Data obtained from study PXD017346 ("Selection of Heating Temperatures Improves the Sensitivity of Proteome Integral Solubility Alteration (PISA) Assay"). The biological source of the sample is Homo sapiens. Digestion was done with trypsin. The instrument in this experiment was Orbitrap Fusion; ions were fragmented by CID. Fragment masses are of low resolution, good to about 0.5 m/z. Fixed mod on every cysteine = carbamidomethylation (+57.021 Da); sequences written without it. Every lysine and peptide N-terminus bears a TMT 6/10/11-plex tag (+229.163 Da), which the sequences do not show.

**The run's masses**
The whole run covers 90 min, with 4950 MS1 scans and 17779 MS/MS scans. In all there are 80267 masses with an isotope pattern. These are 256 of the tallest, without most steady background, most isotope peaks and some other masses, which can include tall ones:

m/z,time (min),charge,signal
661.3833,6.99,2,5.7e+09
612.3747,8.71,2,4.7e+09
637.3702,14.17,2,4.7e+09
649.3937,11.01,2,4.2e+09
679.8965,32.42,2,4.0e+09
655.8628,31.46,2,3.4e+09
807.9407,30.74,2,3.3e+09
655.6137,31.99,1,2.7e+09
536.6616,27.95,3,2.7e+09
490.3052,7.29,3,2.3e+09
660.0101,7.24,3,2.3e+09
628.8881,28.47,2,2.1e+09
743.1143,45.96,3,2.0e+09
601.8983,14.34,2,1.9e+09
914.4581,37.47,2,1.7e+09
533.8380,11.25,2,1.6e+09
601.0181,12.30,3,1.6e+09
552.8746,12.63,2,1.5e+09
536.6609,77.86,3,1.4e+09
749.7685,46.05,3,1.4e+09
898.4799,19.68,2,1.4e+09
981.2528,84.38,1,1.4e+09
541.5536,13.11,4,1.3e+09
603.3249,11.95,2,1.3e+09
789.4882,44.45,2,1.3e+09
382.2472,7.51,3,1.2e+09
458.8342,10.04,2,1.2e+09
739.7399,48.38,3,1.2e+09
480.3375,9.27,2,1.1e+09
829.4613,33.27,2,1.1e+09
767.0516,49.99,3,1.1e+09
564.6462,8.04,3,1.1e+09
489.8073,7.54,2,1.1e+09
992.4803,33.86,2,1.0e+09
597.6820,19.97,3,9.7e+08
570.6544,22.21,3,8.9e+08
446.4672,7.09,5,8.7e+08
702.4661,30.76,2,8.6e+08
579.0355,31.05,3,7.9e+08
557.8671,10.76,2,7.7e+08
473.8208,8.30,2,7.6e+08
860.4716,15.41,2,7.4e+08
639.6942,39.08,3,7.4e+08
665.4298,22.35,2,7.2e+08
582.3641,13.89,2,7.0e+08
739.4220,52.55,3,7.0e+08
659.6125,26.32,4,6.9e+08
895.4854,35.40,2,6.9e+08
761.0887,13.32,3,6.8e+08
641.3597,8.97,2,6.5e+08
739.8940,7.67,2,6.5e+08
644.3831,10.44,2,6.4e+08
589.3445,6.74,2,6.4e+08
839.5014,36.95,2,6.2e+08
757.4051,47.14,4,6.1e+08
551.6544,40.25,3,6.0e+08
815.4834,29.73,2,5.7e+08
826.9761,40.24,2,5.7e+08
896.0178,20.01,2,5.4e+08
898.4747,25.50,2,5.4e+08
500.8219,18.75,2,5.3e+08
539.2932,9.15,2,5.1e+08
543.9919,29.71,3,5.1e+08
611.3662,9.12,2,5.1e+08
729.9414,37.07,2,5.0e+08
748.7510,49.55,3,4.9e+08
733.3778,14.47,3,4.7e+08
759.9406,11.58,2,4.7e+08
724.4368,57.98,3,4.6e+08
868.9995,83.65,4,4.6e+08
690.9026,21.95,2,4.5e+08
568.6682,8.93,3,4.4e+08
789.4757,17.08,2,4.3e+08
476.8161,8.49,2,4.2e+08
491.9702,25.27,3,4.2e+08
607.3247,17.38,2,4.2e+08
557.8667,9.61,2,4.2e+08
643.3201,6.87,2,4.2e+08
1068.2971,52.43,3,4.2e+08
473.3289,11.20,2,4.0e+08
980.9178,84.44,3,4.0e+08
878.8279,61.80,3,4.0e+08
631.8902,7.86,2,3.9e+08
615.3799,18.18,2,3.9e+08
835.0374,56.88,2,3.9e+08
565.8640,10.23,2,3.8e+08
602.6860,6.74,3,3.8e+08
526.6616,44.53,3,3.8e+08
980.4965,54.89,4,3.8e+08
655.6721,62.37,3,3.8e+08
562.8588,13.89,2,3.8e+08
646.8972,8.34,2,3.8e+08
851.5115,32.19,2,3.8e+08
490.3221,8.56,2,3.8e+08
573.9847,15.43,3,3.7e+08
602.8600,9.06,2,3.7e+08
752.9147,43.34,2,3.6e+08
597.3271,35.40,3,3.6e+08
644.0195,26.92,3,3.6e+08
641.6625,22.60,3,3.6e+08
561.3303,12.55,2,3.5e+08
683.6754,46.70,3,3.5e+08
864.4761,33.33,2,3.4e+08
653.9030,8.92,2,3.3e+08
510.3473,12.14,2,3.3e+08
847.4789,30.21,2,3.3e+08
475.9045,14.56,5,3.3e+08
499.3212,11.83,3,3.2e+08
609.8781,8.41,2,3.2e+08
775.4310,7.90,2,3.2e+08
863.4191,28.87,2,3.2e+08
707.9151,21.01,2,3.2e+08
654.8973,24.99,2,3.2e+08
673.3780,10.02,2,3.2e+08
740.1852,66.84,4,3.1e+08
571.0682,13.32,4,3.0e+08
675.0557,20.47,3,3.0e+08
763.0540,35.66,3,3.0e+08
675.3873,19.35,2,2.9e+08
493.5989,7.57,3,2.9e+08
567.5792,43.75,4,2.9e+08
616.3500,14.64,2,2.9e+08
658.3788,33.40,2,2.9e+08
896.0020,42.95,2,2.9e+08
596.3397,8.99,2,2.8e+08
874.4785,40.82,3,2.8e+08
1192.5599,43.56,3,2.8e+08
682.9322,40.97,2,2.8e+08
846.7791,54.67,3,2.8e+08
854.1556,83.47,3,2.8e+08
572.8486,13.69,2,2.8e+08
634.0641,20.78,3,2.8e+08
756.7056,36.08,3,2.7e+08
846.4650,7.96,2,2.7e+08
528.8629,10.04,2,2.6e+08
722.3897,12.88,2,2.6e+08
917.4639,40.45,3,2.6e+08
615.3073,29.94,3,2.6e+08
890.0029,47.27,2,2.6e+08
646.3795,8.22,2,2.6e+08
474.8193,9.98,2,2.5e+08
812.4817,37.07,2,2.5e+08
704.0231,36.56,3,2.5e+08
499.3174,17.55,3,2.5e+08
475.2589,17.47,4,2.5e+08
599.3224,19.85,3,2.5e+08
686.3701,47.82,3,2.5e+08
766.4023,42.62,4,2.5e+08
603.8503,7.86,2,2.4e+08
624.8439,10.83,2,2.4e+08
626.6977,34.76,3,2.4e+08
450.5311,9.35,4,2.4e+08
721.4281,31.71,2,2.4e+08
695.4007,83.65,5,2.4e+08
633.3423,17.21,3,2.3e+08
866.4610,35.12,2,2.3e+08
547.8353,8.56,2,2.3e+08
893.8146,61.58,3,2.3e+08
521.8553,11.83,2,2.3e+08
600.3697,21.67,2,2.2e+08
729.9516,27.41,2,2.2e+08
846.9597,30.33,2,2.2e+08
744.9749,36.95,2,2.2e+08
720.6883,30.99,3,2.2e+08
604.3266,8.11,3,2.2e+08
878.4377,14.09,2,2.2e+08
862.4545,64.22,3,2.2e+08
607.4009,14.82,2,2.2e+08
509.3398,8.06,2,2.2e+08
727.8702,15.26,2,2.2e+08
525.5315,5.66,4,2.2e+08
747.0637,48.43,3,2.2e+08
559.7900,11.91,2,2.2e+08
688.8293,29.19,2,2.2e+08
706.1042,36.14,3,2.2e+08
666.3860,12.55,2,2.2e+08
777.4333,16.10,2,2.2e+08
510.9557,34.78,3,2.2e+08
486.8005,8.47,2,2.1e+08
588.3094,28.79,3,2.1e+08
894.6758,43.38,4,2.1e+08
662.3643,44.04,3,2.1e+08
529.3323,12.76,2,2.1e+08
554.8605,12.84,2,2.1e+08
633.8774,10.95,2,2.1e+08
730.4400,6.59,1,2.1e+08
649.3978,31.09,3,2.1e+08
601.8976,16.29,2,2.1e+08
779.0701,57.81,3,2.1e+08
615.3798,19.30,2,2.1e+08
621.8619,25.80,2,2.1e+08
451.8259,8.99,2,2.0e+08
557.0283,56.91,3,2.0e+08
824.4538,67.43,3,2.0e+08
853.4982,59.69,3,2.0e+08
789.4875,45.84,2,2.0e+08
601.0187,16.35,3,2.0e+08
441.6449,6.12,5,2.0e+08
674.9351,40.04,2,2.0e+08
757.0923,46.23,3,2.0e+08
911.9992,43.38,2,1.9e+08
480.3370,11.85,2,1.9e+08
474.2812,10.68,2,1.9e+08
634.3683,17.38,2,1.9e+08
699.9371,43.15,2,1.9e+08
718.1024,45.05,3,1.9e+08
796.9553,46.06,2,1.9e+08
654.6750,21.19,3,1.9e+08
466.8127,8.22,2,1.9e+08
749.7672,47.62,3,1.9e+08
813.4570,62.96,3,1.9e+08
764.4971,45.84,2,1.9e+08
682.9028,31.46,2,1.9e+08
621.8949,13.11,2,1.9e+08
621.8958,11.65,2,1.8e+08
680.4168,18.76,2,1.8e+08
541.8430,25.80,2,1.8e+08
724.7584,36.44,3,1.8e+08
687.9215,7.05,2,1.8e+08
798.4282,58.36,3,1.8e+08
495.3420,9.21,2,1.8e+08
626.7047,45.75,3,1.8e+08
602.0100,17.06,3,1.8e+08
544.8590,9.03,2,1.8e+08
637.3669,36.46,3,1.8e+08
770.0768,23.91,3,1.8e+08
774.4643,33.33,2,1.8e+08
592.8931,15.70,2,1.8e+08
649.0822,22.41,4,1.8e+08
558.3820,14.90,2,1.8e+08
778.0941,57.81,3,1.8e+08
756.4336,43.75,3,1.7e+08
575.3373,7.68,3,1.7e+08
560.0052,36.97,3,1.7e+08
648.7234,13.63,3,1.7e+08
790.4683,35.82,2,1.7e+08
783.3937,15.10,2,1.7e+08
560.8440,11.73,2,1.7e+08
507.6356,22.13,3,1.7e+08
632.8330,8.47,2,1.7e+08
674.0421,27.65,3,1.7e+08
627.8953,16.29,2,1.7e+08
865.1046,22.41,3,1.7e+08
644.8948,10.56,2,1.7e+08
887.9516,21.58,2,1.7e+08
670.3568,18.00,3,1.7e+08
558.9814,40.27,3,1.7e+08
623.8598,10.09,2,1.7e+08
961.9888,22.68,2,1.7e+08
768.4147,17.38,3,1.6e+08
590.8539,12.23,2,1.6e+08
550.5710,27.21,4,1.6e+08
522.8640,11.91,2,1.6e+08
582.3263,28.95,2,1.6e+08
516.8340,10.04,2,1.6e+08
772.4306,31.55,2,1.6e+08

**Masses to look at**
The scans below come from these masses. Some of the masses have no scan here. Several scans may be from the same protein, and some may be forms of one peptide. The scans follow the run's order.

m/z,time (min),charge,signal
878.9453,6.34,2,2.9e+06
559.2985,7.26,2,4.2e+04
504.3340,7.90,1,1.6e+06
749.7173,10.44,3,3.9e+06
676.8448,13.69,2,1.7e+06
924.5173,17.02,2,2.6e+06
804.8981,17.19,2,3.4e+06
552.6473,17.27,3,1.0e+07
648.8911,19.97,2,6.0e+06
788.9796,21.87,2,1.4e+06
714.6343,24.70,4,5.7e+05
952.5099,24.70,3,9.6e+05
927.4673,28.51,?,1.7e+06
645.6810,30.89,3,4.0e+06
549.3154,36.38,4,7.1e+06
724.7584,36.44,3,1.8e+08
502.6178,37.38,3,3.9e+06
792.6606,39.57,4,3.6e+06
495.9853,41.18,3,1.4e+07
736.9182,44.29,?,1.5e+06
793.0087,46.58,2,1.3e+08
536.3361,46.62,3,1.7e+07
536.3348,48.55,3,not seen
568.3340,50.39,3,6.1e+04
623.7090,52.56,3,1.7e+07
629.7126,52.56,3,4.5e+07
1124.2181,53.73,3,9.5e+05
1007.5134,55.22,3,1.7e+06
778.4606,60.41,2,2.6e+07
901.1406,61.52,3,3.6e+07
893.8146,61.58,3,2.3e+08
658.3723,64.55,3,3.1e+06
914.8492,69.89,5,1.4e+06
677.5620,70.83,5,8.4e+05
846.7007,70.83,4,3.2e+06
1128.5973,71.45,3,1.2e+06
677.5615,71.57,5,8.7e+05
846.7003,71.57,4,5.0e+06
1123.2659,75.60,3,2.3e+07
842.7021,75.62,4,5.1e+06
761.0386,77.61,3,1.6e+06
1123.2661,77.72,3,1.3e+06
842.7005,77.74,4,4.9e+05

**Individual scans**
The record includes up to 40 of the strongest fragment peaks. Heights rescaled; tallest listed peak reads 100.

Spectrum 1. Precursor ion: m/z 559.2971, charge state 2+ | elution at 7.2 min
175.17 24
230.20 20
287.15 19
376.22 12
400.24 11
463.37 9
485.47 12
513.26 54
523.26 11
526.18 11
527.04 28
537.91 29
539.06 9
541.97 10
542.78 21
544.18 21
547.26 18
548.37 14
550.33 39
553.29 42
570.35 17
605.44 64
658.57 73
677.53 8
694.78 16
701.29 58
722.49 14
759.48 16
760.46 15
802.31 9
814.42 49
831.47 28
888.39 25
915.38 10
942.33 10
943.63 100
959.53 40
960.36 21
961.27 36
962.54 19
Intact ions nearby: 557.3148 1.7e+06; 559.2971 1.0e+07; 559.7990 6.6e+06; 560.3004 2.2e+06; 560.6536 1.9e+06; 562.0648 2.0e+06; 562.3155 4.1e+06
Peak annotations:
| m/z | ion |
|---|---|
| 175.17 | y1 |
| 287.15 | b1 |
| 400.24 | y3-NH3 |
| 485.47 | a3 |
| 513.26 | b3 |
| 550.33 | p-H2O++ |
| 570.35 | b4 |
| 605.44 | y5 |
| 701.29 | b5 |
| 814.42 | b6 |
| 831.47 | y7 |
| 943.63 | b7 |
Call: GPEGMLER
Certainty: firm

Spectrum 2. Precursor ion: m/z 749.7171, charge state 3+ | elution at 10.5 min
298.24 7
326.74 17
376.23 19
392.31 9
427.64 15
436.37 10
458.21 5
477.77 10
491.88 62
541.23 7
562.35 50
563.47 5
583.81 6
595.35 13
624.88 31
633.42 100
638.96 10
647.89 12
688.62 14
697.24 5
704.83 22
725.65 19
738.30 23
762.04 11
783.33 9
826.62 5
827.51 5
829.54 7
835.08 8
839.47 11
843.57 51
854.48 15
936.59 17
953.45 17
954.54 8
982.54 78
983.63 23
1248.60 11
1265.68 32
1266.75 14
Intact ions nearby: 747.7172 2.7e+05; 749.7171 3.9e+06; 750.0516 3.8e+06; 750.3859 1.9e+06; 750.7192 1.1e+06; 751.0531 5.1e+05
Peak annotations:
| m/z | ion |
|---|---|
| 298.24 | b3++ |
| 326.74 | b4++ |
| 376.23 | y1 |
| 392.31 | b5++ |
| 427.64 | b6++ |
| 458.21 | b2 |
| 491.88 | b7++ |
| 541.23 | y6++ |
| 562.35 | y2 |
| 563.47 | y2 isotope |
| 583.81 | b9++ |
| 595.35 | b3 |
| 633.42 | y8++ |
| 638.96 | b10-H2O++ |
| 647.89 | b10++ |
| 697.24 | y9++ |
| 704.83 | b11++ |
| 762.04 | b12++ |
| 783.33 | b5 |
| 839.47 | y4 |
| 843.57 | b13++ |
| 854.48 | b6 |
| 953.45 | y5 |
| 954.54 | y5 isotope |
| 982.54 | b7 |
| 983.63 | b7 isotope |
| 1248.60 | y8-NH3 |
| 1265.68 | y8 |
| 1266.75 | y8 isotope |
Call: EVHGMAQPSQNNYWK
Certainty: firm

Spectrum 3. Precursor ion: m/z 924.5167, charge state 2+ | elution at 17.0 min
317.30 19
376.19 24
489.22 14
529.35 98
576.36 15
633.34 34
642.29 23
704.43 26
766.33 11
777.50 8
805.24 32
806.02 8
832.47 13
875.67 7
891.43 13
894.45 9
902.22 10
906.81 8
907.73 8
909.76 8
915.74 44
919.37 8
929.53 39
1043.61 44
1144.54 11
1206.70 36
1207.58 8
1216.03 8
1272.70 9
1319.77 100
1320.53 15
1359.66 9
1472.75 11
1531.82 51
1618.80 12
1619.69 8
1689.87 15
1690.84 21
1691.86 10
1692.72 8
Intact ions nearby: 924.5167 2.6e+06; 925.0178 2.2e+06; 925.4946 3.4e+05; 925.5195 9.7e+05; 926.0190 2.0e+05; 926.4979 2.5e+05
Peak annotations: nothing assigned
Call: not identified

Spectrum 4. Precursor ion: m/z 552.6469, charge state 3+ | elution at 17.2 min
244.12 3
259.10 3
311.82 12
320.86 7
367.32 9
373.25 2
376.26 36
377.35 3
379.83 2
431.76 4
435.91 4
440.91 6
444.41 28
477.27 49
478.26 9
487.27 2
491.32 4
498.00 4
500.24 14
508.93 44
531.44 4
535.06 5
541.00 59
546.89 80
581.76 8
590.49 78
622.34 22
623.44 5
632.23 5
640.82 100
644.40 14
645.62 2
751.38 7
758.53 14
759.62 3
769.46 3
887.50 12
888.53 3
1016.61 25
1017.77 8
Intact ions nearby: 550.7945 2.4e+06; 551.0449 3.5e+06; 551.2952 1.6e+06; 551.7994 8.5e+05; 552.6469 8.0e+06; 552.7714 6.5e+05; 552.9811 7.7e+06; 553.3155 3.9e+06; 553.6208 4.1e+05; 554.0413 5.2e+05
Peak annotations:
| m/z | ion |
|---|---|
| 320.86 | y3++ |
| 376.26 | y1 |
| 377.35 | y1 isotope |
| 379.83 | b5++ |
| 440.91 | y5-H2O++ |
| 444.41 | b2 or b6++ |
| 477.27 | y2 |
| 478.26 | y2 isotope |
| 500.24 | b7-H2O++ or b7-NH3++ |
| 508.93 | b7++ |
| 531.44 | b3 |
| 546.89 | p-H2O+++ |
| 581.76 | b8-H2O++ or b8-NH3++ |
| 590.49 | b8++ |
| 622.34 | y3-H2O |
| 640.82 | b9++ |
| 644.40 | b4 |
| 751.38 | y4-H2O |
| 758.53 | b5 |
| 759.62 | b5 isotope |
| 769.46 | y4 |
| 887.50 | b6 |
| 888.53 | b6 isotope |
| 1016.61 | b7 |
| 1017.77 | b7 isotope |
Call: LTSLNEEYTK
Certainty: firm

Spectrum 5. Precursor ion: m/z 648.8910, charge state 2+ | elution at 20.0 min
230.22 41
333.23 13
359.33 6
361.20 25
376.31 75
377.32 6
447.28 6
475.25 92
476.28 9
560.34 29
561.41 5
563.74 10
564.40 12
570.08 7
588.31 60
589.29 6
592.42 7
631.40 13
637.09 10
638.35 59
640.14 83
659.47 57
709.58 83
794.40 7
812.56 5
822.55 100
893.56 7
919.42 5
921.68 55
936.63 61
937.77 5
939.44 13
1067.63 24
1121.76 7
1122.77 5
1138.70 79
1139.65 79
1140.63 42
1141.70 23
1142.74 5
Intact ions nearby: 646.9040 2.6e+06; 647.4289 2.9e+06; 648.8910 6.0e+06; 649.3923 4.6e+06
Peak annotations:
| m/z | ion |
|---|---|
| 333.23 | a1 |
| 359.33 | y1-NH3 |
| 361.20 | b1 |
| 376.31 | y1 |
| 377.32 | y1 isotope |
| 447.28 | a2 |
| 475.25 | b2 or y2 |
| 560.34 | a3 |
| 588.31 | b3 |
| 589.29 | b3 isotope |
| 631.40 | a4 |
| 638.35 | y3 |
| 640.14 | p-H2O++ |
| 659.47 | b4 |
| 709.58 | y4 |
| 794.40 | a5 |
| 822.55 | y5 |
| 893.56 | a6 |
| 919.42 | y6-NH3 |
| 921.68 | b6 |
| 936.63 | y6 |
| 937.77 | y6 isotope |
Call: MNLAYVK
Certainty: firm

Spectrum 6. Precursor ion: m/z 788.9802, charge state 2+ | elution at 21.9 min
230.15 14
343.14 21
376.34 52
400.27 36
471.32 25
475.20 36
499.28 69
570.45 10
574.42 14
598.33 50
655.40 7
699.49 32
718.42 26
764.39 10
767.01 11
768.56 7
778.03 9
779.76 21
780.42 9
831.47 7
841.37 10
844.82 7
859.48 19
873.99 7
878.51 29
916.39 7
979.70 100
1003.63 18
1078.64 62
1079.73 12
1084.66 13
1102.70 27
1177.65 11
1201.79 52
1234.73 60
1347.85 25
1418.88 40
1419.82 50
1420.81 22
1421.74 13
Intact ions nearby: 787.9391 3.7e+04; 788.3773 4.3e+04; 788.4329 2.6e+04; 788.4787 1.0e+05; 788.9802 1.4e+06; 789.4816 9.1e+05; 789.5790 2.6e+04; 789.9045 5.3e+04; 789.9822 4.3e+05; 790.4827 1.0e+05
Peak annotations:
| m/z | ion |
|---|---|
| 343.14 | b1 |
| 376.34 | y1 |
| 400.27 | b2 |
| 471.32 | a3 |
| 475.20 | y2 |
| 499.28 | b3 |
| 570.45 | a4 |
| 574.42 | y3 |
| 598.33 | b4 |
| 699.49 | b5 |
| 718.42 | y5 |
| 779.76 | p-H2O++ |
| 831.47 | a6 |
| 841.37 | b6-H2O |
| 859.48 | b6 |
| 878.51 | y6 |
| 916.39 | b7 |
| 979.70 | y7 |
| 1003.63 | b8 |
| 1078.64 | y8 |
| 1079.73 | y8 isotope |
| 1084.66 | b9-H2O |
| 1102.70 | b9 |
| 1177.65 | y9 |
| 1201.79 | b10 |
| 1234.73 | y10 |
Call: LGVVTCGSVVK
Certainty: firm

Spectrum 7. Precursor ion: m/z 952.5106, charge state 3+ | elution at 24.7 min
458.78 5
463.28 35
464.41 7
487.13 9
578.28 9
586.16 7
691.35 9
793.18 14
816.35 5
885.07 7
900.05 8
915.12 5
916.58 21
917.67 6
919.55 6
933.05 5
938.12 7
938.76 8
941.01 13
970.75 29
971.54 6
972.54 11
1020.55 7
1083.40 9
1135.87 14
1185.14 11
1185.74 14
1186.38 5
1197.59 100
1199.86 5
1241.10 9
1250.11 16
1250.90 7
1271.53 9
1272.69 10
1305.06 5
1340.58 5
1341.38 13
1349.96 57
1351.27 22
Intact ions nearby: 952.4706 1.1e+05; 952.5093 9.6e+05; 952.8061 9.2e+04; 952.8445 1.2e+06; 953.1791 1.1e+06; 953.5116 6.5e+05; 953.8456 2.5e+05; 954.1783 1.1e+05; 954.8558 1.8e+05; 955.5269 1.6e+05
Peak annotations:
| m/z | ion |
|---|---|
| 458.78 | y6++ |
| 463.28 | y2 |
| 464.41 | y2 isotope |
| 487.13 | b2 |
| 578.28 | y3 |
| 586.16 | b3 |
| 691.35 | y4 |
| 793.18 | b12++ |
| 816.35 | b5 |
| 916.58 | y6 |
| 917.67 | y6 isotope |
| 970.75 | b16++ |
| 972.54 | b6 |
| 1020.55 | y17++ |
| 1083.40 | b18++ |
| 1135.87 | y19++ |
| 1185.14 | y20++ |
| 1197.59 | b20++ |
| 1250.11 | y21++ |
| 1271.53 | y10 |
| 1340.58 | y11-H2O |
Call: QEVMVRPPTVMSPSGNPQLDSK
Certainty: firm

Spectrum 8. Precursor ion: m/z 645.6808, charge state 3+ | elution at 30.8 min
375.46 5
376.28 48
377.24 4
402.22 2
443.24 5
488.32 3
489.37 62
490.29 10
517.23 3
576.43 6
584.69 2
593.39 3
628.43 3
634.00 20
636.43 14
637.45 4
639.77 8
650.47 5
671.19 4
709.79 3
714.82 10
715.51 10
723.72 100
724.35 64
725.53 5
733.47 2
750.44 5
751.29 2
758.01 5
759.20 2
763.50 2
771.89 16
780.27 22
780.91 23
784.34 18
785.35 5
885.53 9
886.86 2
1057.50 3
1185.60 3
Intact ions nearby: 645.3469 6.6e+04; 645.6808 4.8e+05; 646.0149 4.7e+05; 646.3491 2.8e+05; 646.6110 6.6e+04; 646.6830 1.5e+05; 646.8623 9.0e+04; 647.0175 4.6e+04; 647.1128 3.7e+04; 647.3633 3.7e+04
Peak annotations:
| m/z | ion |
|---|---|
| 376.28 | y1 |
| 377.24 | y1 isotope |
| 488.32 | y6-H2O++ |
| 489.37 | y2 |
| 576.43 | y8++ |
| 593.39 | b8++ |
| 636.43 | y3 |
| 637.45 | y3 isotope |
| 639.77 | p-H2O+++ |
| 650.47 | b9++ |
| 671.19 | b3 |
| 714.82 | b10-H2O++ or y10++ |
| 723.72 | b10++ |
| 733.47 | y4-NH3 |
| 750.44 | y4 |
| 751.29 | y4 isotope |
| 780.27 | b11++ |
| 784.34 | b4 |
| 785.35 | b4 isotope |
| 885.53 | b5 |
| 1057.50 | b7 |
| 1185.60 | b8 |
Call: DYYLTGDQNFLK
Certainty: firm

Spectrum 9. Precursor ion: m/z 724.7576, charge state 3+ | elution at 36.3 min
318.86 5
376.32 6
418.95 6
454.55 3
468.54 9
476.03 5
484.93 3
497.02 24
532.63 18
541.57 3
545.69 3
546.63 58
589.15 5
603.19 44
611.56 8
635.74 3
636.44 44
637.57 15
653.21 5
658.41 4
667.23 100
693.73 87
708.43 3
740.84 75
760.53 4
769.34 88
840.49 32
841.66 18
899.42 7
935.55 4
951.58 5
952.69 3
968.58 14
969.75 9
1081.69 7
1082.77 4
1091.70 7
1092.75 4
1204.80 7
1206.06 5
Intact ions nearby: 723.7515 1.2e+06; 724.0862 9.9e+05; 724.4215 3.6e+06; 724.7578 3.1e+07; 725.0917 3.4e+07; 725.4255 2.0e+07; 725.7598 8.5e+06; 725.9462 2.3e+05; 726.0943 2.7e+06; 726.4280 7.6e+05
Peak annotations:
| m/z | ion |
|---|---|
| 318.86 | y3++ |
| 376.32 | y1 |
| 418.95 | b5++ |
| 468.54 | b6++ |
| 484.93 | y6++ |
| 497.02 | b7++ |
| 532.63 | y7-H2O++ or y7-NH3++ |
| 541.57 | y7++ |
| 546.63 | b8++ |
| 603.19 | b9++ |
| 636.44 | y3 |
| 637.57 | y3 isotope |
| 667.23 | b10++ |
| 708.43 | b4 |
| 740.84 | b11++ |
| 769.34 | b12++ |
| 840.49 | y5 |
| 841.66 | y5 isotope |
| 935.55 | b6 |
| 951.58 | y6-NH3 |
| 952.69 | y6-NH3 isotope |
| 968.58 | y6 |
| 969.75 | y6 isotope |
| 1081.69 | y7 |
| 1082.77 | y7 isotope |
| 1091.70 | b8 |
| 1092.75 | b8 isotope |
| 1204.80 | b9 |
Call: LLHDQVGVIQFGPYK
Certainty: firm

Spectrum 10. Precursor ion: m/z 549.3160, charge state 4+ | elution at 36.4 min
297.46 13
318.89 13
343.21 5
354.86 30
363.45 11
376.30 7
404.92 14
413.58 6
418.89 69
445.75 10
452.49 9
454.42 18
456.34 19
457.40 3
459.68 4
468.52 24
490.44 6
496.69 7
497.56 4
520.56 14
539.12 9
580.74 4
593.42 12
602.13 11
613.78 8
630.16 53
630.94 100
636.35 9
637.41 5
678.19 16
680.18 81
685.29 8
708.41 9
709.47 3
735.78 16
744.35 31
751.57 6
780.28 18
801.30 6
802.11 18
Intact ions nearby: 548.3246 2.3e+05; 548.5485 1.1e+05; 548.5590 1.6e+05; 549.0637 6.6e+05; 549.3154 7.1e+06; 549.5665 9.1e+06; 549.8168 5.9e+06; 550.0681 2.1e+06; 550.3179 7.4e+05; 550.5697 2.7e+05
Peak annotations: nothing assigned
Call: unknown

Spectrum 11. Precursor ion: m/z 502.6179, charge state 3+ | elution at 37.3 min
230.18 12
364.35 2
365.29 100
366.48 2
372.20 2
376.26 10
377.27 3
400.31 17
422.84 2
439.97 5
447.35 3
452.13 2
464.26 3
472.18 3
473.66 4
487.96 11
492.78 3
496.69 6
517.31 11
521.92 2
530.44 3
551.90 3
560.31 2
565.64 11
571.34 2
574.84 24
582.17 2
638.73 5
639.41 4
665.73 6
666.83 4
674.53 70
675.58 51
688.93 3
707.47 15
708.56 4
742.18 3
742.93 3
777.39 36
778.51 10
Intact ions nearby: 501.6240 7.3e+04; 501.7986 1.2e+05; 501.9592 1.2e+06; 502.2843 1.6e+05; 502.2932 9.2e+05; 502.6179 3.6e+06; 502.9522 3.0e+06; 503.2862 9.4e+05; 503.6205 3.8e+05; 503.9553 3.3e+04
Peak annotations:
| m/z | ion |
|---|---|
| 376.26 | y1 |
| 400.31 | b5++ |
| 422.84 | y5++ |
| 447.35 | y2 |
| 464.26 | b2 |
| 530.44 | b7++ |
| 560.31 | y3 |
| 565.64 | y8++ or b8++ |
| 707.47 | y4 |
| 708.56 | y4 isotope |
Call: FSPTDFLAK and a sodium ion in place of a proton (+21.982 Da), position not fixed by the fragments
Certainty: tentative

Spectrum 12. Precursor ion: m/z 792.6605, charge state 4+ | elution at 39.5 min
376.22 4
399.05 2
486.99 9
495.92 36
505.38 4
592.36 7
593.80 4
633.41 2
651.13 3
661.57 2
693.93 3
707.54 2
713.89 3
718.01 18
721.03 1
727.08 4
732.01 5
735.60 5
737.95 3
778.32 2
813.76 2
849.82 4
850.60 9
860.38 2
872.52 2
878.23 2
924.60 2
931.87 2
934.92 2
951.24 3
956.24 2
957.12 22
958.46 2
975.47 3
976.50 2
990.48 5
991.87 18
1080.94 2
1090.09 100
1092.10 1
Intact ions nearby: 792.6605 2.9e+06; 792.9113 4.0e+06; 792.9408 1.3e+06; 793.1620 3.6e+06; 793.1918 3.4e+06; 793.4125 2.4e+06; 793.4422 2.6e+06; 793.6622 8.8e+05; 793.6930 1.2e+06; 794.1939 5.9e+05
Peak annotations:
| m/z | ion |
|---|---|
| 376.22 | y1 |
| 495.92 | y7++ |
| 505.38 | y2 |
| 592.36 | y3 |
| 593.80 | y9++ |
| 735.60 | y12++ |
| 975.47 | b7 |
| 976.50 | b7 isotope |
| 990.48 | y7 |
| 991.87 | b16++ |
Call: MISEGLDPDLLERPDAPVPDGESEK
Certainty: firm

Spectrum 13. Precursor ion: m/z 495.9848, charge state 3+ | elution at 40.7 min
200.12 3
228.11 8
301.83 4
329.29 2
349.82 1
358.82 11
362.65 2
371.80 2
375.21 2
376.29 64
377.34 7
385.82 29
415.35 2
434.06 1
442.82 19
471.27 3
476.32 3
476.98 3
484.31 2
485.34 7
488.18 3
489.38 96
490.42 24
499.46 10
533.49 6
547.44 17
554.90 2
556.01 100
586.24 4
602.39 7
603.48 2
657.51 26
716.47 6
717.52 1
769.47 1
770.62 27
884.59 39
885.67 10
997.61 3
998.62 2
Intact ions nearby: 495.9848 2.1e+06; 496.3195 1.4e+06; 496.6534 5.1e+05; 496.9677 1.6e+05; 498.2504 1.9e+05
Peak annotations:
| m/z | ion |
|---|---|
| 301.83 | y3++ |
| 329.29 | b4++ |
| 358.82 | y4++ |
| 376.29 | y1 |
| 377.34 | y1 isotope |
| 385.82 | b5++ |
| 415.35 | y5++ |
| 442.82 | b6++ |
| 489.38 | y2 |
| 490.42 | y2 isotope |
| 499.46 | b7++ or y7-H2O++ |
| 556.01 | b8++ |
| 586.24 | b3 |
| 602.39 | y3 |
| 603.48 | y3 isotope |
| 657.51 | b4 |
| 716.47 | y4 |
| 717.52 | y4 isotope |
| 770.62 | b5 |
| 884.59 | b6 |
| 885.67 | b6 isotope |
| 997.61 | b7 |
| 998.62 | b7 isotope |
Call: LQDAINILK
Certainty: firm

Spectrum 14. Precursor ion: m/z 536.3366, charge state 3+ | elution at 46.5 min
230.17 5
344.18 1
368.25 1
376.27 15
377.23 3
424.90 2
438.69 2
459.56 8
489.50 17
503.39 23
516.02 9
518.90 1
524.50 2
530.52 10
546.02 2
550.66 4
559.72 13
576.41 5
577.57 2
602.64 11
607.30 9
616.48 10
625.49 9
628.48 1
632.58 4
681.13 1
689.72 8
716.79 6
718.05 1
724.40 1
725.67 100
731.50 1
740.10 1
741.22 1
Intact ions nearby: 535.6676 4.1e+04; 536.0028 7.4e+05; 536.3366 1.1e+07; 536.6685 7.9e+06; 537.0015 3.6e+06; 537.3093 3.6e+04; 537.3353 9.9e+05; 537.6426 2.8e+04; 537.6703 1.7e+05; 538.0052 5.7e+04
Peak annotations:
| m/z | ion |
|---|---|
| 376.27 | y1 |
| 377.23 | y1 isotope |
| 489.50 | y2 |
| 503.39 | b7++ |
| 530.52 | p-H2O+++ |
| 602.64 | y3 |
| 616.48 | b9++ |
| 632.58 | y9++ |
Call: NVQGIIEILK with a sodium ion in place of a proton (+21.982 Da) (unlocalised)
Certainty: good

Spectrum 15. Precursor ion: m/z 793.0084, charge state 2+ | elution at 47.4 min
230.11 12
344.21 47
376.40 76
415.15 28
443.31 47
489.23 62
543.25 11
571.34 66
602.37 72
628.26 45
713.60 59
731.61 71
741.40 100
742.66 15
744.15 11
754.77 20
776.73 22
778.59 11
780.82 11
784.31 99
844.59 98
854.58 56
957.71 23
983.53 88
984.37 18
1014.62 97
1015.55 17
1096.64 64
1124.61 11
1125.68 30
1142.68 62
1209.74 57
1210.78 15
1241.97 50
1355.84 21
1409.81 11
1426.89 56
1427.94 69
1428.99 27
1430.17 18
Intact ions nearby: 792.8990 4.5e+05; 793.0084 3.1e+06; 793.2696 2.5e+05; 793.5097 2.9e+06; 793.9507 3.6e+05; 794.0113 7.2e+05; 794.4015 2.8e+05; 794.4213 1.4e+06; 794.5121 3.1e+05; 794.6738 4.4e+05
Against scan 14, the neutral mass is about 21.99 Da lighter. The peaks in common include scan 14's y1, y2 and y3.
Peak annotations:
| m/z | ion |
|---|---|
| 344.21 | b1 |
| 376.40 | y1 |
| 415.15 | a2 |
| 443.31 | b2 |
| 489.23 | y2 |
| 543.25 | a3 |
| 571.34 | b3 |
| 602.37 | y3 |
| 628.26 | b4 |
| 731.61 | y4 |
| 741.40 | b5 |
| 784.31 | p-H2O++ |
| 844.59 | y5 |
| 854.58 | b6 |
| 957.71 | y6 |
| 983.53 | b7 |
| 984.37 | b7 isotope |
| 1014.62 | y7 |
| 1015.55 | y7 isotope |
| 1096.64 | b8 |
| 1124.61 | y8-H2O |
| 1142.68 | y8 |
| 1209.74 | b9 |
| 1210.78 | b9 isotope |
| 1241.97 | y9 |
Call: NVQGIIEILK
Certainty: firm

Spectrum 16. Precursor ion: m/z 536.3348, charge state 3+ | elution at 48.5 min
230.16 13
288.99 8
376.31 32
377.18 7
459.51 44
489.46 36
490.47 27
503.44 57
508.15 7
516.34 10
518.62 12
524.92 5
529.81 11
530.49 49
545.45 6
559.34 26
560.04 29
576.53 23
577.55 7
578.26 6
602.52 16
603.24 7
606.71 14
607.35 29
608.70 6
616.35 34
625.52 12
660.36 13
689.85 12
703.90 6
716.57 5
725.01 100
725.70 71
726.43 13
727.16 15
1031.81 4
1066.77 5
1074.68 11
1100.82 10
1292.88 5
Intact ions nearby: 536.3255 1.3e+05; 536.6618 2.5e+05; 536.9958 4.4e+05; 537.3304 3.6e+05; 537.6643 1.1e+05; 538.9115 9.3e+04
The same precursor as scan 14, but 2 min later. Shared peaks include that scan's b7++, b9++, y1, y2 and y3.
Peak annotations:
| m/z | ion |
|---|---|
| 376.31 | y1 |
| 377.18 | y1 isotope |
| 489.46 | y2 |
| 503.44 | b7++ |
| 530.49 | p-H2O+++ |
| 560.04 | b8++ |
| 602.52 | y3 |
| 607.35 | b9-H2O++ |
| 616.35 | b9++ |
| 1100.82 | b8-H2O |
Call: NVQGIIEILK plus a sodium ion in place of a proton (+21.982 Da), site not determined
Certainty: good

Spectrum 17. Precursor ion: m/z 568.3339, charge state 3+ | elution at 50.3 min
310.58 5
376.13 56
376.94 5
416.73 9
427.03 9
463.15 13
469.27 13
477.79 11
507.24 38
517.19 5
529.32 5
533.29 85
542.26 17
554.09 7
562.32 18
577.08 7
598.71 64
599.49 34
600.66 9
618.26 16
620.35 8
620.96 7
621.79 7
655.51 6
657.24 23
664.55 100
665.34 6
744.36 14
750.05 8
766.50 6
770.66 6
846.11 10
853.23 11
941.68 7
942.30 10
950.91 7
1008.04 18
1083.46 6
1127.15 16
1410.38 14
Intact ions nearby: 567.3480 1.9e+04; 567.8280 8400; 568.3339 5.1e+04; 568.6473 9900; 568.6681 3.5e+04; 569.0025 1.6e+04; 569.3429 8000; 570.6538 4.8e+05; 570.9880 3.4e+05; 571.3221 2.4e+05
Peak annotations:
| m/z | ion |
|---|---|
| 310.58 | y3++ |
| 376.13 | y1 |
| 376.94 | y1 isotope |
| 416.73 | y5-H2O++ |
| 427.03 | b5++ |
| 469.27 | b6-H2O++ or b6-NH3++ |
| 477.79 | b6++ |
| 507.24 | y2 |
| 533.29 | b7-H2O++ |
| 542.26 | b7++ |
| 562.32 | p-H2O+++ |
| 598.71 | b8++ |
| 620.35 | y3 |
| 664.55 | b9++ |
| 853.23 | b5 |
| 1083.46 | b7 |
Call: YVYVVTELMK
Certainty: firm

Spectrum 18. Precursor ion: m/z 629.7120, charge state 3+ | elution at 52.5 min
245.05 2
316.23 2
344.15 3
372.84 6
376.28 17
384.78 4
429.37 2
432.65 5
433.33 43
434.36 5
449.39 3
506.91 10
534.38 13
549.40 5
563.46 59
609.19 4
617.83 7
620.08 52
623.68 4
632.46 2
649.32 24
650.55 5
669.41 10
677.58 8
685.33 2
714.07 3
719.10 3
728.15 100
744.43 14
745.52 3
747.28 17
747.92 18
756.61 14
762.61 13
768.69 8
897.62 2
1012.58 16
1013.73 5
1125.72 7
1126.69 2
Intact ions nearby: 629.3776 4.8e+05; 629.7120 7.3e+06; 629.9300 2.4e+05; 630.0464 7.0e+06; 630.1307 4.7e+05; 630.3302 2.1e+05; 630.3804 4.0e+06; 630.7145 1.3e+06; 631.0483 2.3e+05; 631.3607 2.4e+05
Peak annotations:
| m/z | ion |
|---|---|
| 316.23 | a1 |
| 344.15 | b1 |
| 376.28 | y1 |
| 384.78 | b5++ |
| 433.33 | y2 |
| 434.36 | y2 isotope |
| 449.39 | b6++ |
| 506.91 | b7++ |
| 534.38 | y3 |
| 563.46 | b8++ |
| 620.08 | b9++ |
| 632.46 | y4-NH3 |
| 649.32 | y4 |
| 669.41 | b4 |
| 677.58 | b10++ |
| 714.07 | y11-H2O++ |
| 719.10 | b11-H2O++ |
| 728.15 | b11++ |
| 744.43 | y5-H2O |
| 747.92 | b12-H2O++ or b12-NH3++ |
| 756.61 | b12++ |
| 762.61 | y5 |
| 768.69 | b5 |
| 897.62 | b6 |
| 1012.58 | b7 |
| 1013.73 | b7 isotope |
| 1125.72 | b8 |
| 1126.69 | b8 isotope |
Call: NVLIVEDIIDTGK
Certainty: firm

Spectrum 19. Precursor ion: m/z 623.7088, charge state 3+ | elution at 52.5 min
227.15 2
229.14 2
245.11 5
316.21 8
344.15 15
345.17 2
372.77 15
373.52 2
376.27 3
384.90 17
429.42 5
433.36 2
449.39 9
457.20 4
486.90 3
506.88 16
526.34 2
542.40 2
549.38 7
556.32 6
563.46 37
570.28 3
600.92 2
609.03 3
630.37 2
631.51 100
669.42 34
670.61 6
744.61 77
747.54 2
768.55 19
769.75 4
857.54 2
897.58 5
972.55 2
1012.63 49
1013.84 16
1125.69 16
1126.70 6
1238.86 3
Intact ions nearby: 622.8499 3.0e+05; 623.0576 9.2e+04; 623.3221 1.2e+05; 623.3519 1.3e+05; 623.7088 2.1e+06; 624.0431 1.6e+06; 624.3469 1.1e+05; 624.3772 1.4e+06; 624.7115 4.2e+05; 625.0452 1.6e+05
Compared with scan 18, the neutral mass is about 18.01 Da lighter. Recurring here: scan 18's b6, b6++, b7, b7++, b8, b8++, y1 and y2. Moved by the same mass, divided by the ion's charge: that scan's b12++ to 747.54, y4 to 631.51, y5 to 744.61.
Peak annotations:
| m/z | ion |
|---|---|
| 316.21 | a1 or y4++ |
| 344.15 | b1 |
| 372.77 | y5++ |
| 376.27 | y1 |
| 384.90 | b5++ |
| 429.42 | y6++ |
| 433.36 | y2 |
| 449.39 | b6++ |
| 486.90 | y7++ |
| 506.88 | b7++ |
| 556.32 | b3 |
| 563.46 | b8++ |
| 600.92 | y9++ |
| 631.51 | y4 |
| 669.42 | b4 |
| 670.61 | b4 isotope |
| 744.61 | y5 |
| 747.54 | b12++ |
| 768.55 | b5 |
| 769.75 | b5 isotope |
| 857.54 | y6 |
| 897.58 | b6 |
| 972.55 | y7 |
| 1012.63 | b7 |
| 1125.69 | b8 |
| 1126.70 | b8 isotope |
| 1238.86 | b9 |
Call: NVLIVEDIIDT[Dehydrated]GK
Certainty: tentative
Competing matches: NVLIVEDIID[Dehydrated]TGK - speculative

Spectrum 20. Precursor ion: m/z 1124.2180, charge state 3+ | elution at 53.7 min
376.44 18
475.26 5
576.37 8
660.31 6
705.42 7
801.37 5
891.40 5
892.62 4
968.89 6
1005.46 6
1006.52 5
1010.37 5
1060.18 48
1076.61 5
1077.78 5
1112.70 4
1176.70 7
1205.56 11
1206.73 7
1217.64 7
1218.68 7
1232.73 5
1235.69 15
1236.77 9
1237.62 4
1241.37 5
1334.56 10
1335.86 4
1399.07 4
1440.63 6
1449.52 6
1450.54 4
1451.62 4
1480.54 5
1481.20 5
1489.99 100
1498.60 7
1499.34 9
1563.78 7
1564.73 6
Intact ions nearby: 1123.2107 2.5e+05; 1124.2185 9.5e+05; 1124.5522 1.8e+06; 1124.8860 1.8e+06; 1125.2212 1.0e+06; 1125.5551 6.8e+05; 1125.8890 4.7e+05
Peak annotations:
| m/z | ion |
|---|---|
| 376.44 | y1 |
| 475.26 | y2 |
| 576.37 | y3 |
| 705.42 | y4 |
| 801.37 | b5 |
| 891.40 | y5 |
| 1005.46 | b7 |
| 1076.61 | b8 |
| 1205.56 | b9 |
| 1206.73 | b9 isotope |
| 1217.64 | y8-H2O |
| 1235.69 | y8 |
| 1236.77 | y8 isotope |
| 1334.56 | y9 |
| 1563.78 | b13 |
Call: VDDLEGFAEGGMIDQETVNTEWETVK
Certainty: firm

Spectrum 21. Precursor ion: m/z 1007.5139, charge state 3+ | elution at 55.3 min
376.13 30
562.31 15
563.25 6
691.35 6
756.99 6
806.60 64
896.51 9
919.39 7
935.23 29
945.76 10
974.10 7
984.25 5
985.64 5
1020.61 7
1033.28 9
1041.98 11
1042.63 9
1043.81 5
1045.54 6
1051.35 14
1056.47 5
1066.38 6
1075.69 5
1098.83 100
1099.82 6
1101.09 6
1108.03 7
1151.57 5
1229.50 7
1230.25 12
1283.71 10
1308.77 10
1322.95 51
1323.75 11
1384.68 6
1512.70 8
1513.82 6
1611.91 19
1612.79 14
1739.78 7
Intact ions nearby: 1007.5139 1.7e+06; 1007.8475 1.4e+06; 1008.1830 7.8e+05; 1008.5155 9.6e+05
Peak annotations:
| m/z | ion |
|---|---|
| 376.13 | y1 |
| 562.31 | y2 |
| 563.25 | y2 isotope |
| 691.35 | y3 |
| 756.99 | b11++ |
| 806.60 | b12++ or y4 |
| 896.51 | b6 |
| 919.39 | y5 |
| 935.23 | b14++ |
| 1020.61 | y6 |
| 1041.98 | b16-H2O++ |
| 1051.35 | b16++ |
| 1098.83 | b17-H2O++ |
| 1108.03 | b17++ |
| 1151.57 | y7 |
| 1229.50 | b19++ |
| 1283.71 | b9 |
| 1322.95 | b20++ |
| 1384.68 | b10 |
| 1512.70 | b11 |
| 1513.82 | b11 isotope |
| 1611.91 | b12 |
| 1612.79 | b12 isotope |
| 1739.78 | b13 |
Call: VPELEVEEETQVQEMTLDEWK at M+1
Certainty: firm

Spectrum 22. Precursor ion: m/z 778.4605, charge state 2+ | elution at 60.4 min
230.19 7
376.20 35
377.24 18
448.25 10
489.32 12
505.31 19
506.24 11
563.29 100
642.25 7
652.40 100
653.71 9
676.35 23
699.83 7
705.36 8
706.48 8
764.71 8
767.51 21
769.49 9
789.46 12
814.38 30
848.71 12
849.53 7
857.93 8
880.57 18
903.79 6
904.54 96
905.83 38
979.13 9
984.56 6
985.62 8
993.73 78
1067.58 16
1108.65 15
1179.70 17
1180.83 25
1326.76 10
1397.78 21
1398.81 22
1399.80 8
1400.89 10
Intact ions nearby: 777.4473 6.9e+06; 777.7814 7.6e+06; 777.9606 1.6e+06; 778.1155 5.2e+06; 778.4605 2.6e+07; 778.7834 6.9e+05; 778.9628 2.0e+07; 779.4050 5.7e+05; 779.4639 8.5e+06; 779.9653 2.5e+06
Peak annotations:
| m/z | ion |
|---|---|
| 376.20 | y1 |
| 377.24 | b1 |
| 448.25 | b2 |
| 489.32 | y2 |
| 563.29 | b3 |
| 652.40 | y3 |
| 676.35 | b4 |
| 767.51 | y4 |
| 769.49 | p-H2O++ |
| 789.46 | b5 |
| 880.57 | y5 |
| 904.54 | b6 |
| 993.73 | y6 |
| 1067.58 | b7 |
| 1108.65 | y7 |
| 1179.70 | y8 |
Call: FADLLDYIK
Certainty: firm

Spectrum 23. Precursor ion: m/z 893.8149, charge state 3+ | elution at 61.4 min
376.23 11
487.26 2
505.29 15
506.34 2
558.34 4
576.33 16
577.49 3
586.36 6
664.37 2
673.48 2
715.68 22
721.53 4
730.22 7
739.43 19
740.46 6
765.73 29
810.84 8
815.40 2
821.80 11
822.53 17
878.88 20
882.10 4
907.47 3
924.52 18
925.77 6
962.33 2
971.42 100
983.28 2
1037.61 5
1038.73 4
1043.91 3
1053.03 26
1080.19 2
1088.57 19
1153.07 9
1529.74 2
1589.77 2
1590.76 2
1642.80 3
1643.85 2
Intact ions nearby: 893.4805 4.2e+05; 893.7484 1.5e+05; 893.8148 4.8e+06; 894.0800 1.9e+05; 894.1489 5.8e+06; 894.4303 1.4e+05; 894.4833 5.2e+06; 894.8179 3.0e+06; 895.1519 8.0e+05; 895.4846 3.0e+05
Peak annotations:
| m/z | ion |
|---|---|
| 376.23 | y1 |
| 487.26 | y2-H2O |
| 505.29 | y2 |
| 506.34 | y2 isotope |
| 576.33 | y3 |
| 577.49 | y3 isotope |
| 586.36 | b4 |
| 664.37 | b11-H2O++ |
| 739.43 | y4 |
| 765.73 | b13++ |
| 821.80 | b14++ |
| 878.88 | b15++ |
| 907.47 | y6-NH3 |
| 924.52 | y6 |
| 971.42 | b17++ |
| 983.28 | y16++ |
| 1037.61 | y7 |
| 1038.73 | y7 isotope |
| 1053.03 | b18++ |
| 1153.07 | b20++ |
| 1529.74 | b13 |
| 1642.80 | b14 |
| 1643.85 | b14 isotope |
Call: DAGIEPGPDTYLALLNAYAEK
Certainty: firm

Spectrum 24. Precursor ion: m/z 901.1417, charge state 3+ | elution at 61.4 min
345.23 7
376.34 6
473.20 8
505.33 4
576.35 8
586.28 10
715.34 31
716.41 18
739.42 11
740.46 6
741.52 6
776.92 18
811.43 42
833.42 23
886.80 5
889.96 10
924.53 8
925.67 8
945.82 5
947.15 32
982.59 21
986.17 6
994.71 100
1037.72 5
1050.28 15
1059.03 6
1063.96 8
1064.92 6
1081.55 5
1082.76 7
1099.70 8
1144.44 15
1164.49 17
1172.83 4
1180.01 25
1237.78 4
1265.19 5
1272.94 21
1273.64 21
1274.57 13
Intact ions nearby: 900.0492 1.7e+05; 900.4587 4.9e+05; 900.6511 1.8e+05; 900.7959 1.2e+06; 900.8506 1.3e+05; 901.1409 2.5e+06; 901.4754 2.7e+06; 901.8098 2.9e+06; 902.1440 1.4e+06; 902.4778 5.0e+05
Peak annotations: nothing assigned
Call: no confident match

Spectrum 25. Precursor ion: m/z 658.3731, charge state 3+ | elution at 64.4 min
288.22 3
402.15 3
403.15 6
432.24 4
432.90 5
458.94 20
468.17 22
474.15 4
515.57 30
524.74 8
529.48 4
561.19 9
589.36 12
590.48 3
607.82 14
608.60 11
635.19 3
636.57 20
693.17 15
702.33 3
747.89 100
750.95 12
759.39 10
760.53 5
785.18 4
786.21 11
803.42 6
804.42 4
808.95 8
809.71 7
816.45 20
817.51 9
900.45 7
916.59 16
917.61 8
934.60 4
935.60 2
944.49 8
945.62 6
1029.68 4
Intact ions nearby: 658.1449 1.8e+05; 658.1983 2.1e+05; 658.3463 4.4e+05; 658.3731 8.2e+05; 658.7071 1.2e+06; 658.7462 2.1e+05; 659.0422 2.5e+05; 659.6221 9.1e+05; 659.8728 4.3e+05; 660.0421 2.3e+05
Peak annotations:
| m/z | ion |
|---|---|
| 288.22 | y2 |
| 403.15 | y3 |
| 458.94 | b6++ |
| 474.15 | y4 |
| 515.57 | b7++ |
| 529.48 | y10++ |
| 589.36 | y5 |
| 590.48 | y5 isotope |
| 607.82 | b9++ |
| 636.57 | b10++ |
| 693.17 | b11++ |
| 702.33 | y6 |
| 759.39 | y7 |
| 760.53 | y7 isotope |
| 786.21 | b13++ |
| 803.42 | b5 |
| 816.45 | y8 |
| 817.51 | y8 isotope |
| 916.59 | b6 |
| 917.61 | b6 isotope |
| 944.49 | y9 |
| 1029.68 | b7 |
Call: QNLFAIIQGGLDADLR
Certainty: firm

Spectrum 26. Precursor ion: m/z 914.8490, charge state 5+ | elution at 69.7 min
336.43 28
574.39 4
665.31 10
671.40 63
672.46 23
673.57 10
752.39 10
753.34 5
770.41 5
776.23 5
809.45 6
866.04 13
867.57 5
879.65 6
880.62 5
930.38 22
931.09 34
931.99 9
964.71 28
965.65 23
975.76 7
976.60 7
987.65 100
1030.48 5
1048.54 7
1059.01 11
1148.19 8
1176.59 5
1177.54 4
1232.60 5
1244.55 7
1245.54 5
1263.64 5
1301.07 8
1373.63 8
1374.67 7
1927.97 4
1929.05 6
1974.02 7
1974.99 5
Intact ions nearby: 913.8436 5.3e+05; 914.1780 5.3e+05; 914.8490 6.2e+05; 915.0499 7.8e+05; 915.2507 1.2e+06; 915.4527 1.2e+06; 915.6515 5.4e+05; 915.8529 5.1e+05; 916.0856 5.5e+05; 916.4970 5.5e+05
Peak annotations:
| m/z | ion |
|---|---|
| 336.43 | y4++ |
| 574.39 | y3 |
| 671.40 | y4 |
| 672.46 | y4 isotope |
| 752.39 | y5-H2O |
| 753.34 | y5-H2O isotope |
| 776.23 | y13++ |
| 809.45 | b13++ |
| 866.04 | b14++ |
| 930.38 | b15++ |
| 1030.48 | b8 |
| 1244.55 | b10 |
| 1245.54 | b10 isotope |
| 1373.63 | b11 |
| 1374.67 | b11 isotope |
Call: GQEEGGGWDVEEDLELPPELDISPGAAGGAEDGFFVPPTK
Certainty: tentative

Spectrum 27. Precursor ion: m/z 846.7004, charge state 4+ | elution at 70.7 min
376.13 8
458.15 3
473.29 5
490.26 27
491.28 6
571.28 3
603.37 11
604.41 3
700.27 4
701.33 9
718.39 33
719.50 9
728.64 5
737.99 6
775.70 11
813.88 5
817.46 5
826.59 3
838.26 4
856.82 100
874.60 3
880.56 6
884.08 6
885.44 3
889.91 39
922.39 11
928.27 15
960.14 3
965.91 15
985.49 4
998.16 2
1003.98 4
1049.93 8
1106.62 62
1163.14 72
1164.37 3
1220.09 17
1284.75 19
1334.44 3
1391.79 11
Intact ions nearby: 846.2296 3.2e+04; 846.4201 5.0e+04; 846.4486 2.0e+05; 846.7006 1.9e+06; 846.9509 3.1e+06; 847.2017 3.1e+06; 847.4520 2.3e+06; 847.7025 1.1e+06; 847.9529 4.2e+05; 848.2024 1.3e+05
Peak annotations:
| m/z | ion |
|---|---|
| 376.13 | y1 |
| 473.29 | y2-NH3 |
| 490.26 | y2 |
| 491.28 | y2 isotope |
| 571.28 | b3 |
| 603.37 | y3 |
| 604.41 | y3 isotope |
| 701.33 | y4-NH3 |
| 718.39 | y4 |
| 719.50 | y4 isotope |
| 817.46 | y5 |
| 884.08 | y13++ |
| 885.44 | b6 |
| 985.49 | b15++ |
| 1220.09 | b19++ |
Call: VLESINVQM[Oxidation]DENTLHEILNEVDLNK
Certainty: good

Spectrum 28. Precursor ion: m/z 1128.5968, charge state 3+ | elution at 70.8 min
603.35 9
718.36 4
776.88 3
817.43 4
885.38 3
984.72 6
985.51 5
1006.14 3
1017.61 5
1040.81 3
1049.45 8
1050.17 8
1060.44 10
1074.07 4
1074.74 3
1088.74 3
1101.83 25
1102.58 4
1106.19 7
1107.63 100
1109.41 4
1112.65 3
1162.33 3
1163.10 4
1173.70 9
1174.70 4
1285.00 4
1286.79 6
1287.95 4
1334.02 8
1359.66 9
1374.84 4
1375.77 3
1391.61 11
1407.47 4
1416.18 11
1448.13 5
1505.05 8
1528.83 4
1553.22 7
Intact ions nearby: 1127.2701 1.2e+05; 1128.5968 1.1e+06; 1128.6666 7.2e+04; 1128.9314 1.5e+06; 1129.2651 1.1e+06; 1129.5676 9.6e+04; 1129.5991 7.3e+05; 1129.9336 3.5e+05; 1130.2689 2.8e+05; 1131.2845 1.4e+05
Same neutral mass as scan 27, in a different charge state and at about the same time. The peaks in common include that scan's b6, y3, y4 and y5.
Peak annotations:
| m/z | ion |
|---|---|
| 603.35 | y3 |
| 718.36 | y4 |
| 817.43 | y5 |
| 885.38 | b6 |
| 984.72 | b7 |
| 1049.45 | b16++ |
| 1060.44 | y7 |
| 1106.19 | b17++ |
| 1112.65 | b8 |
| 1173.70 | y8 |
| 1174.70 | y8 isotope |
| 1286.79 | y9 |
| 1287.95 | y9 isotope |
| 1334.02 | b21++ |
| 1374.84 | b10 |
| 1375.77 | b10 isotope |
| 1391.61 | b22++ |
| 1407.47 | y22++ |
| 1505.05 | b24++ |
Call: VLESINVQM[Oxidation]DENTLHEILNEVDLNK
Certainty: firm

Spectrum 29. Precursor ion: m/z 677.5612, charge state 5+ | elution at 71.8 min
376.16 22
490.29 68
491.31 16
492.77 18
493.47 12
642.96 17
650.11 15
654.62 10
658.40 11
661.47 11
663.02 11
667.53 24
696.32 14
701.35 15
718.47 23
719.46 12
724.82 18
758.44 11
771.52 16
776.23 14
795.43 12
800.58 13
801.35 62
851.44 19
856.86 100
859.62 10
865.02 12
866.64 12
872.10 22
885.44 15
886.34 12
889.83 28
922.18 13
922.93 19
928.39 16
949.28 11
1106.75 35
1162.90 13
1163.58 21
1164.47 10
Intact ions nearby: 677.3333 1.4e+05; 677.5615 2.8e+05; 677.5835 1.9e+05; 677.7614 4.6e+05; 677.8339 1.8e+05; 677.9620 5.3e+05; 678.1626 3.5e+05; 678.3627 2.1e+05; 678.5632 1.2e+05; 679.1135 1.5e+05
Same neutral mass as scan 27, at another charge. The peaks in common include that scan's b6, y1, y2 and y4.
Peak annotations:
| m/z | ion |
|---|---|
| 376.16 | y1 |
| 490.29 | y2 |
| 491.31 | y2 isotope |
| 658.40 | b4 |
| 701.35 | y4-NH3 |
| 718.47 | y4 |
| 719.46 | y4 isotope |
| 771.52 | b5 |
| 885.44 | b6 |
| 1162.90 | b18++ |
Call: VLESINVQM[Oxidation]DENTLHEILNEVDLNK
Certainty: good

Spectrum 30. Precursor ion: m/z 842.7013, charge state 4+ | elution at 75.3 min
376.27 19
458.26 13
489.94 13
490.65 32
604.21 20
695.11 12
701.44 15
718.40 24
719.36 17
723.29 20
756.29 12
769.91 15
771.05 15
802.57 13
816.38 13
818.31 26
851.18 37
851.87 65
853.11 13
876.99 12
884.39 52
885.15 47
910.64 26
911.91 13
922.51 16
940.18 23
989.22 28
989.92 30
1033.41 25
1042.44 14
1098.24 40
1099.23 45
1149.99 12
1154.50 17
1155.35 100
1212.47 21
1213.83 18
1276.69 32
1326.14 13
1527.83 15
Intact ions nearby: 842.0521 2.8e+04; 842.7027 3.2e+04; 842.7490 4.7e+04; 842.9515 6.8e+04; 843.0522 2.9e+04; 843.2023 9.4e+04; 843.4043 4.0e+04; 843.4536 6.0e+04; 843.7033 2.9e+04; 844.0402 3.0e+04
Relative to scan 28, the neutral mass is about 15.99 Da lighter. Recurring here: that scan's y4. Moved by the same mass, divided by the ion's charge: scan 28's b17++ to 1098.24, b21++ to 1326.14.
Peak annotations:
| m/z | ion |
|---|---|
| 376.27 | y1 |
| 490.65 | y2 |
| 701.44 | y4-NH3 |
| 718.40 | y4 |
| 851.87 | b13++ |
| 884.39 | y13++ |
| 1042.44 | y7-H2O |
| 1098.24 | b17++ |
| 1154.50 | b18++ |
| 1326.14 | b21++ |
Call: VLESINVQMDENTLHEILNEVDLNK
Certainty: good

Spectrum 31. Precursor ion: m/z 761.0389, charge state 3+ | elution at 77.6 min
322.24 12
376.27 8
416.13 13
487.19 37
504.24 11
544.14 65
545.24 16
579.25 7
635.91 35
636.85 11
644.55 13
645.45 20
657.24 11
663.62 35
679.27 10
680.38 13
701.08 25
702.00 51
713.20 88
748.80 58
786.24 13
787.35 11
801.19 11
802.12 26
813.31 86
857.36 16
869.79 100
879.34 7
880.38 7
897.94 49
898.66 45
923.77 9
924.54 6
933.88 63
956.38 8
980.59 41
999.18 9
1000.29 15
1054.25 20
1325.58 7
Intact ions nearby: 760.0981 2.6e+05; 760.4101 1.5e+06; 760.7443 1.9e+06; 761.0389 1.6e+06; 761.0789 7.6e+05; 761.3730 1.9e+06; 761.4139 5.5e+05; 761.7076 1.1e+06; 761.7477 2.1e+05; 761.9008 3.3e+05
Peak annotations:
| m/z | ion |
|---|---|
| 416.13 | y3 |
| 487.19 | y4 |
| 544.14 | y5 |
| 545.24 | y5 isotope |
| 657.24 | y6 |
| 663.62 | b9++ |
| 713.20 | b10++ |
| 748.80 | b11++ |
| 786.24 | y7 |
| 813.31 | b12++ |
| 857.36 | y8 |
| 869.79 | b13++ |
| 897.94 | b14++ |
| 933.88 | b15++ |
| 956.38 | y9 |
| 999.18 | b16++ |
| 1325.58 | b9 |
Call: DVQNTFYDIVAELGAMEH
Certainty: good

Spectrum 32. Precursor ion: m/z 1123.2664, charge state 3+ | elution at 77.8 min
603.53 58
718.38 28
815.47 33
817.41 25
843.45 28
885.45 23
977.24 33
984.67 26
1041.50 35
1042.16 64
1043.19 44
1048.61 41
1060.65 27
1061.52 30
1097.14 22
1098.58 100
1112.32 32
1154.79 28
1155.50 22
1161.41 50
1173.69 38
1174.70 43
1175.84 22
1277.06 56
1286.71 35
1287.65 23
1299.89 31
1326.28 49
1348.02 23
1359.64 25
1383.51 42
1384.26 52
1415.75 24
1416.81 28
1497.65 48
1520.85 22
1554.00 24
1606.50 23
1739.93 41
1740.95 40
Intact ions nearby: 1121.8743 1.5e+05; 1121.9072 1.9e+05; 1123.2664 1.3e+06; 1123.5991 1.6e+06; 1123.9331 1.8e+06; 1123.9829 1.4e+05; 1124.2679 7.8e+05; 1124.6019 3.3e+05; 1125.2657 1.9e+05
Relative to scan 28, this peptide measures about 15.99 Da lighter. Shared peaks include scan 28's b6, b7, y3, y4, y5, y7, y8 and y9. Shifted by that mass, divided by the ion's charge: that scan's b16++ to 1041.50, b22++ to 1383.51.
Peak annotations:
| m/z | ion |
|---|---|
| 603.53 | y3 |
| 718.38 | y4 |
| 817.41 | y5 |
| 885.45 | b6 |
| 977.24 | b15++ |
| 984.67 | b7 |
| 1041.50 | b16++ |
| 1060.65 | y7 |
| 1154.79 | b18++ |
| 1155.50 | y8-H2O |
| 1173.69 | y8 |
| 1286.71 | y9 |
| 1287.65 | y9 isotope |
| 1383.51 | b22++ |
| 1415.75 | y10 |
Call: VLESINVQMDENTLHEILNEVDLNK
Certainty: good

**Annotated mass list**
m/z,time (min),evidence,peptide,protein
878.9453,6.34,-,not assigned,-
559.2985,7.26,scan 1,GPEGMLER,HABP4
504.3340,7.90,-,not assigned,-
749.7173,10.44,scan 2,EVHGMAQPSQNNYWK,SDF2
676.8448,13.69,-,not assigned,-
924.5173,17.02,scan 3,not assigned,-
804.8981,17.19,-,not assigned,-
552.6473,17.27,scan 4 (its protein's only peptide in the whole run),LTSLNEEYTK,MSH2 (rests on one peptide)
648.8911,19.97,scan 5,MNLAYVK,GPD2
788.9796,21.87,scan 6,LGVVTCGSVVK,SDF2
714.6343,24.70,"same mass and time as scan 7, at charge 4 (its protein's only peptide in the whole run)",QEVMVRPPTVMSPSGNPQLDSK,BCL9 (rests on one peptide)
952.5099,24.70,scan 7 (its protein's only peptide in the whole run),QEVMVRPPTVMSPSGNPQLDSK,BCL9 (rests on one peptide)
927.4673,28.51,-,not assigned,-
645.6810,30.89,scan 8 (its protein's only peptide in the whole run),DYYLTGDQNFLK,GBA2 (rests on one peptide)
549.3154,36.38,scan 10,not assigned,-
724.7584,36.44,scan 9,LLHDQVGVIQFGPYK,COPA
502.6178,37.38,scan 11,FSPTDFLAK with a sodium ion in place of a proton (+21.982 Da) (unlocalised) (only a guess),"LRPPRC, if the peptide is right"
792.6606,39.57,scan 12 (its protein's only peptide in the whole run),MISEGLDPDLLERPDAPVPDGESEK,WASHC3 (rests on one peptide)
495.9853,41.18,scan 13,LQDAINILK,LRPPRC
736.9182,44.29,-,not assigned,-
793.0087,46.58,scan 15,NVQGIIEILK,LRPPRC
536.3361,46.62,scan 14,"NVQGIIEILK, carrying a sodium ion in place of a proton (+21.982 Da) at an undetermined site",LRPPRC
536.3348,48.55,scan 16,NVQGIIEILK + a sodium ion in place of a proton (+21.982 Da) (site open),LRPPRC
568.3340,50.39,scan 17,YVYVVTELMK,RPS6KA3
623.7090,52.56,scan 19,NVLIVEDIIDT[Dehydrated]GK (site uncertain),HPRT1
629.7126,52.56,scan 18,NVLIVEDIIDTGK,HPRT1
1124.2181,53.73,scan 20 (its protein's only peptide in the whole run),VDDLEGFAEGGMIDQETVNTEWETVK,SCAF8 (rests on one peptide)
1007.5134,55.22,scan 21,VPELEVEEETQVQEMTLDEWK at M+1,HABP4
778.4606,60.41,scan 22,FADLLDYIK,HPRT1
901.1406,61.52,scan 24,not assigned,-
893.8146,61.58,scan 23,DAGIEPGPDTYLALLNAYAEK,LRPPRC
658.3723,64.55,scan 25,QNLFAIIQGGLDADLR,QTRT1
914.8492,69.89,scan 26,GQEEGGGWDVEEDLELPPELDISPGAAGGAEDGFFVPPTK (uncertain),"COPA, if the peptide is right"
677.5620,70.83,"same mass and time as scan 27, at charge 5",VLESINVQM[Oxidation]DENTLHEILNEVDLNK,GPD2
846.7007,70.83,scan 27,VLESINVQM[Oxidation]DENTLHEILNEVDLNK,GPD2
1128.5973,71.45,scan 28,VLESINVQM[Oxidation]DENTLHEILNEVDLNK,GPD2
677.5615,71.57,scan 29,VLESINVQM[Oxidation]DENTLHEILNEVDLNK,GPD2
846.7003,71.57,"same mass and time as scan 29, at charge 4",VLESINVQM[Oxidation]DENTLHEILNEVDLNK,GPD2
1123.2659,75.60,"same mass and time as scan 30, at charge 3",VLESINVQMDENTLHEILNEVDLNK,GPD2
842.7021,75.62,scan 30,VLESINVQMDENTLHEILNEVDLNK,GPD2
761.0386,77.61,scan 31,DVQNTFYDIVAELGAMEH,POR
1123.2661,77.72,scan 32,VLESINVQMDENTLHEILNEVDLNK,GPD2
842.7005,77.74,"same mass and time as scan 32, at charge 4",VLESINVQMDENTLHEILNEVDLNK,GPD2

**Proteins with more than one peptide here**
- Scans 1 and 21: 2 peptides of Intracellular hyaluronan-binding protein 4 (HABP4, Q5JVS0). These scans cover residues 135-142 and 277-297 of its 413 residues.
- Scans 2 and 6: 2 peptides of Stromal cell-derived factor 2 (SDF2, Q99470). These scans cover residues 21-31 and 175-189 of its 211 residues.
- Scans 5, 27, 28, 29, 30 and 32: 2 peptides of Glycerol-3-phosphate dehydrogenase, mitochondrial (GPD2, P43304). These scans cover residues 35-41 and 651-675 of its 727 residues.
- Scans 13, 14, 15, 16 and 23: 3 peptides of Leucine-rich PPR motif-containing protein, mitochondrial (LRPPRC, P42704). These scans cover residues 260-280, 454-463 and 764-772 of its 1394 residues. Scan 11 may belong here too.
- Scans 18, 19 and 22: 2 peptides of Hypoxanthine-guanine phosphoribosyltransferase (HPRT1, P00492). These scans cover residues 75-83 and 129-141 of its 218 residues.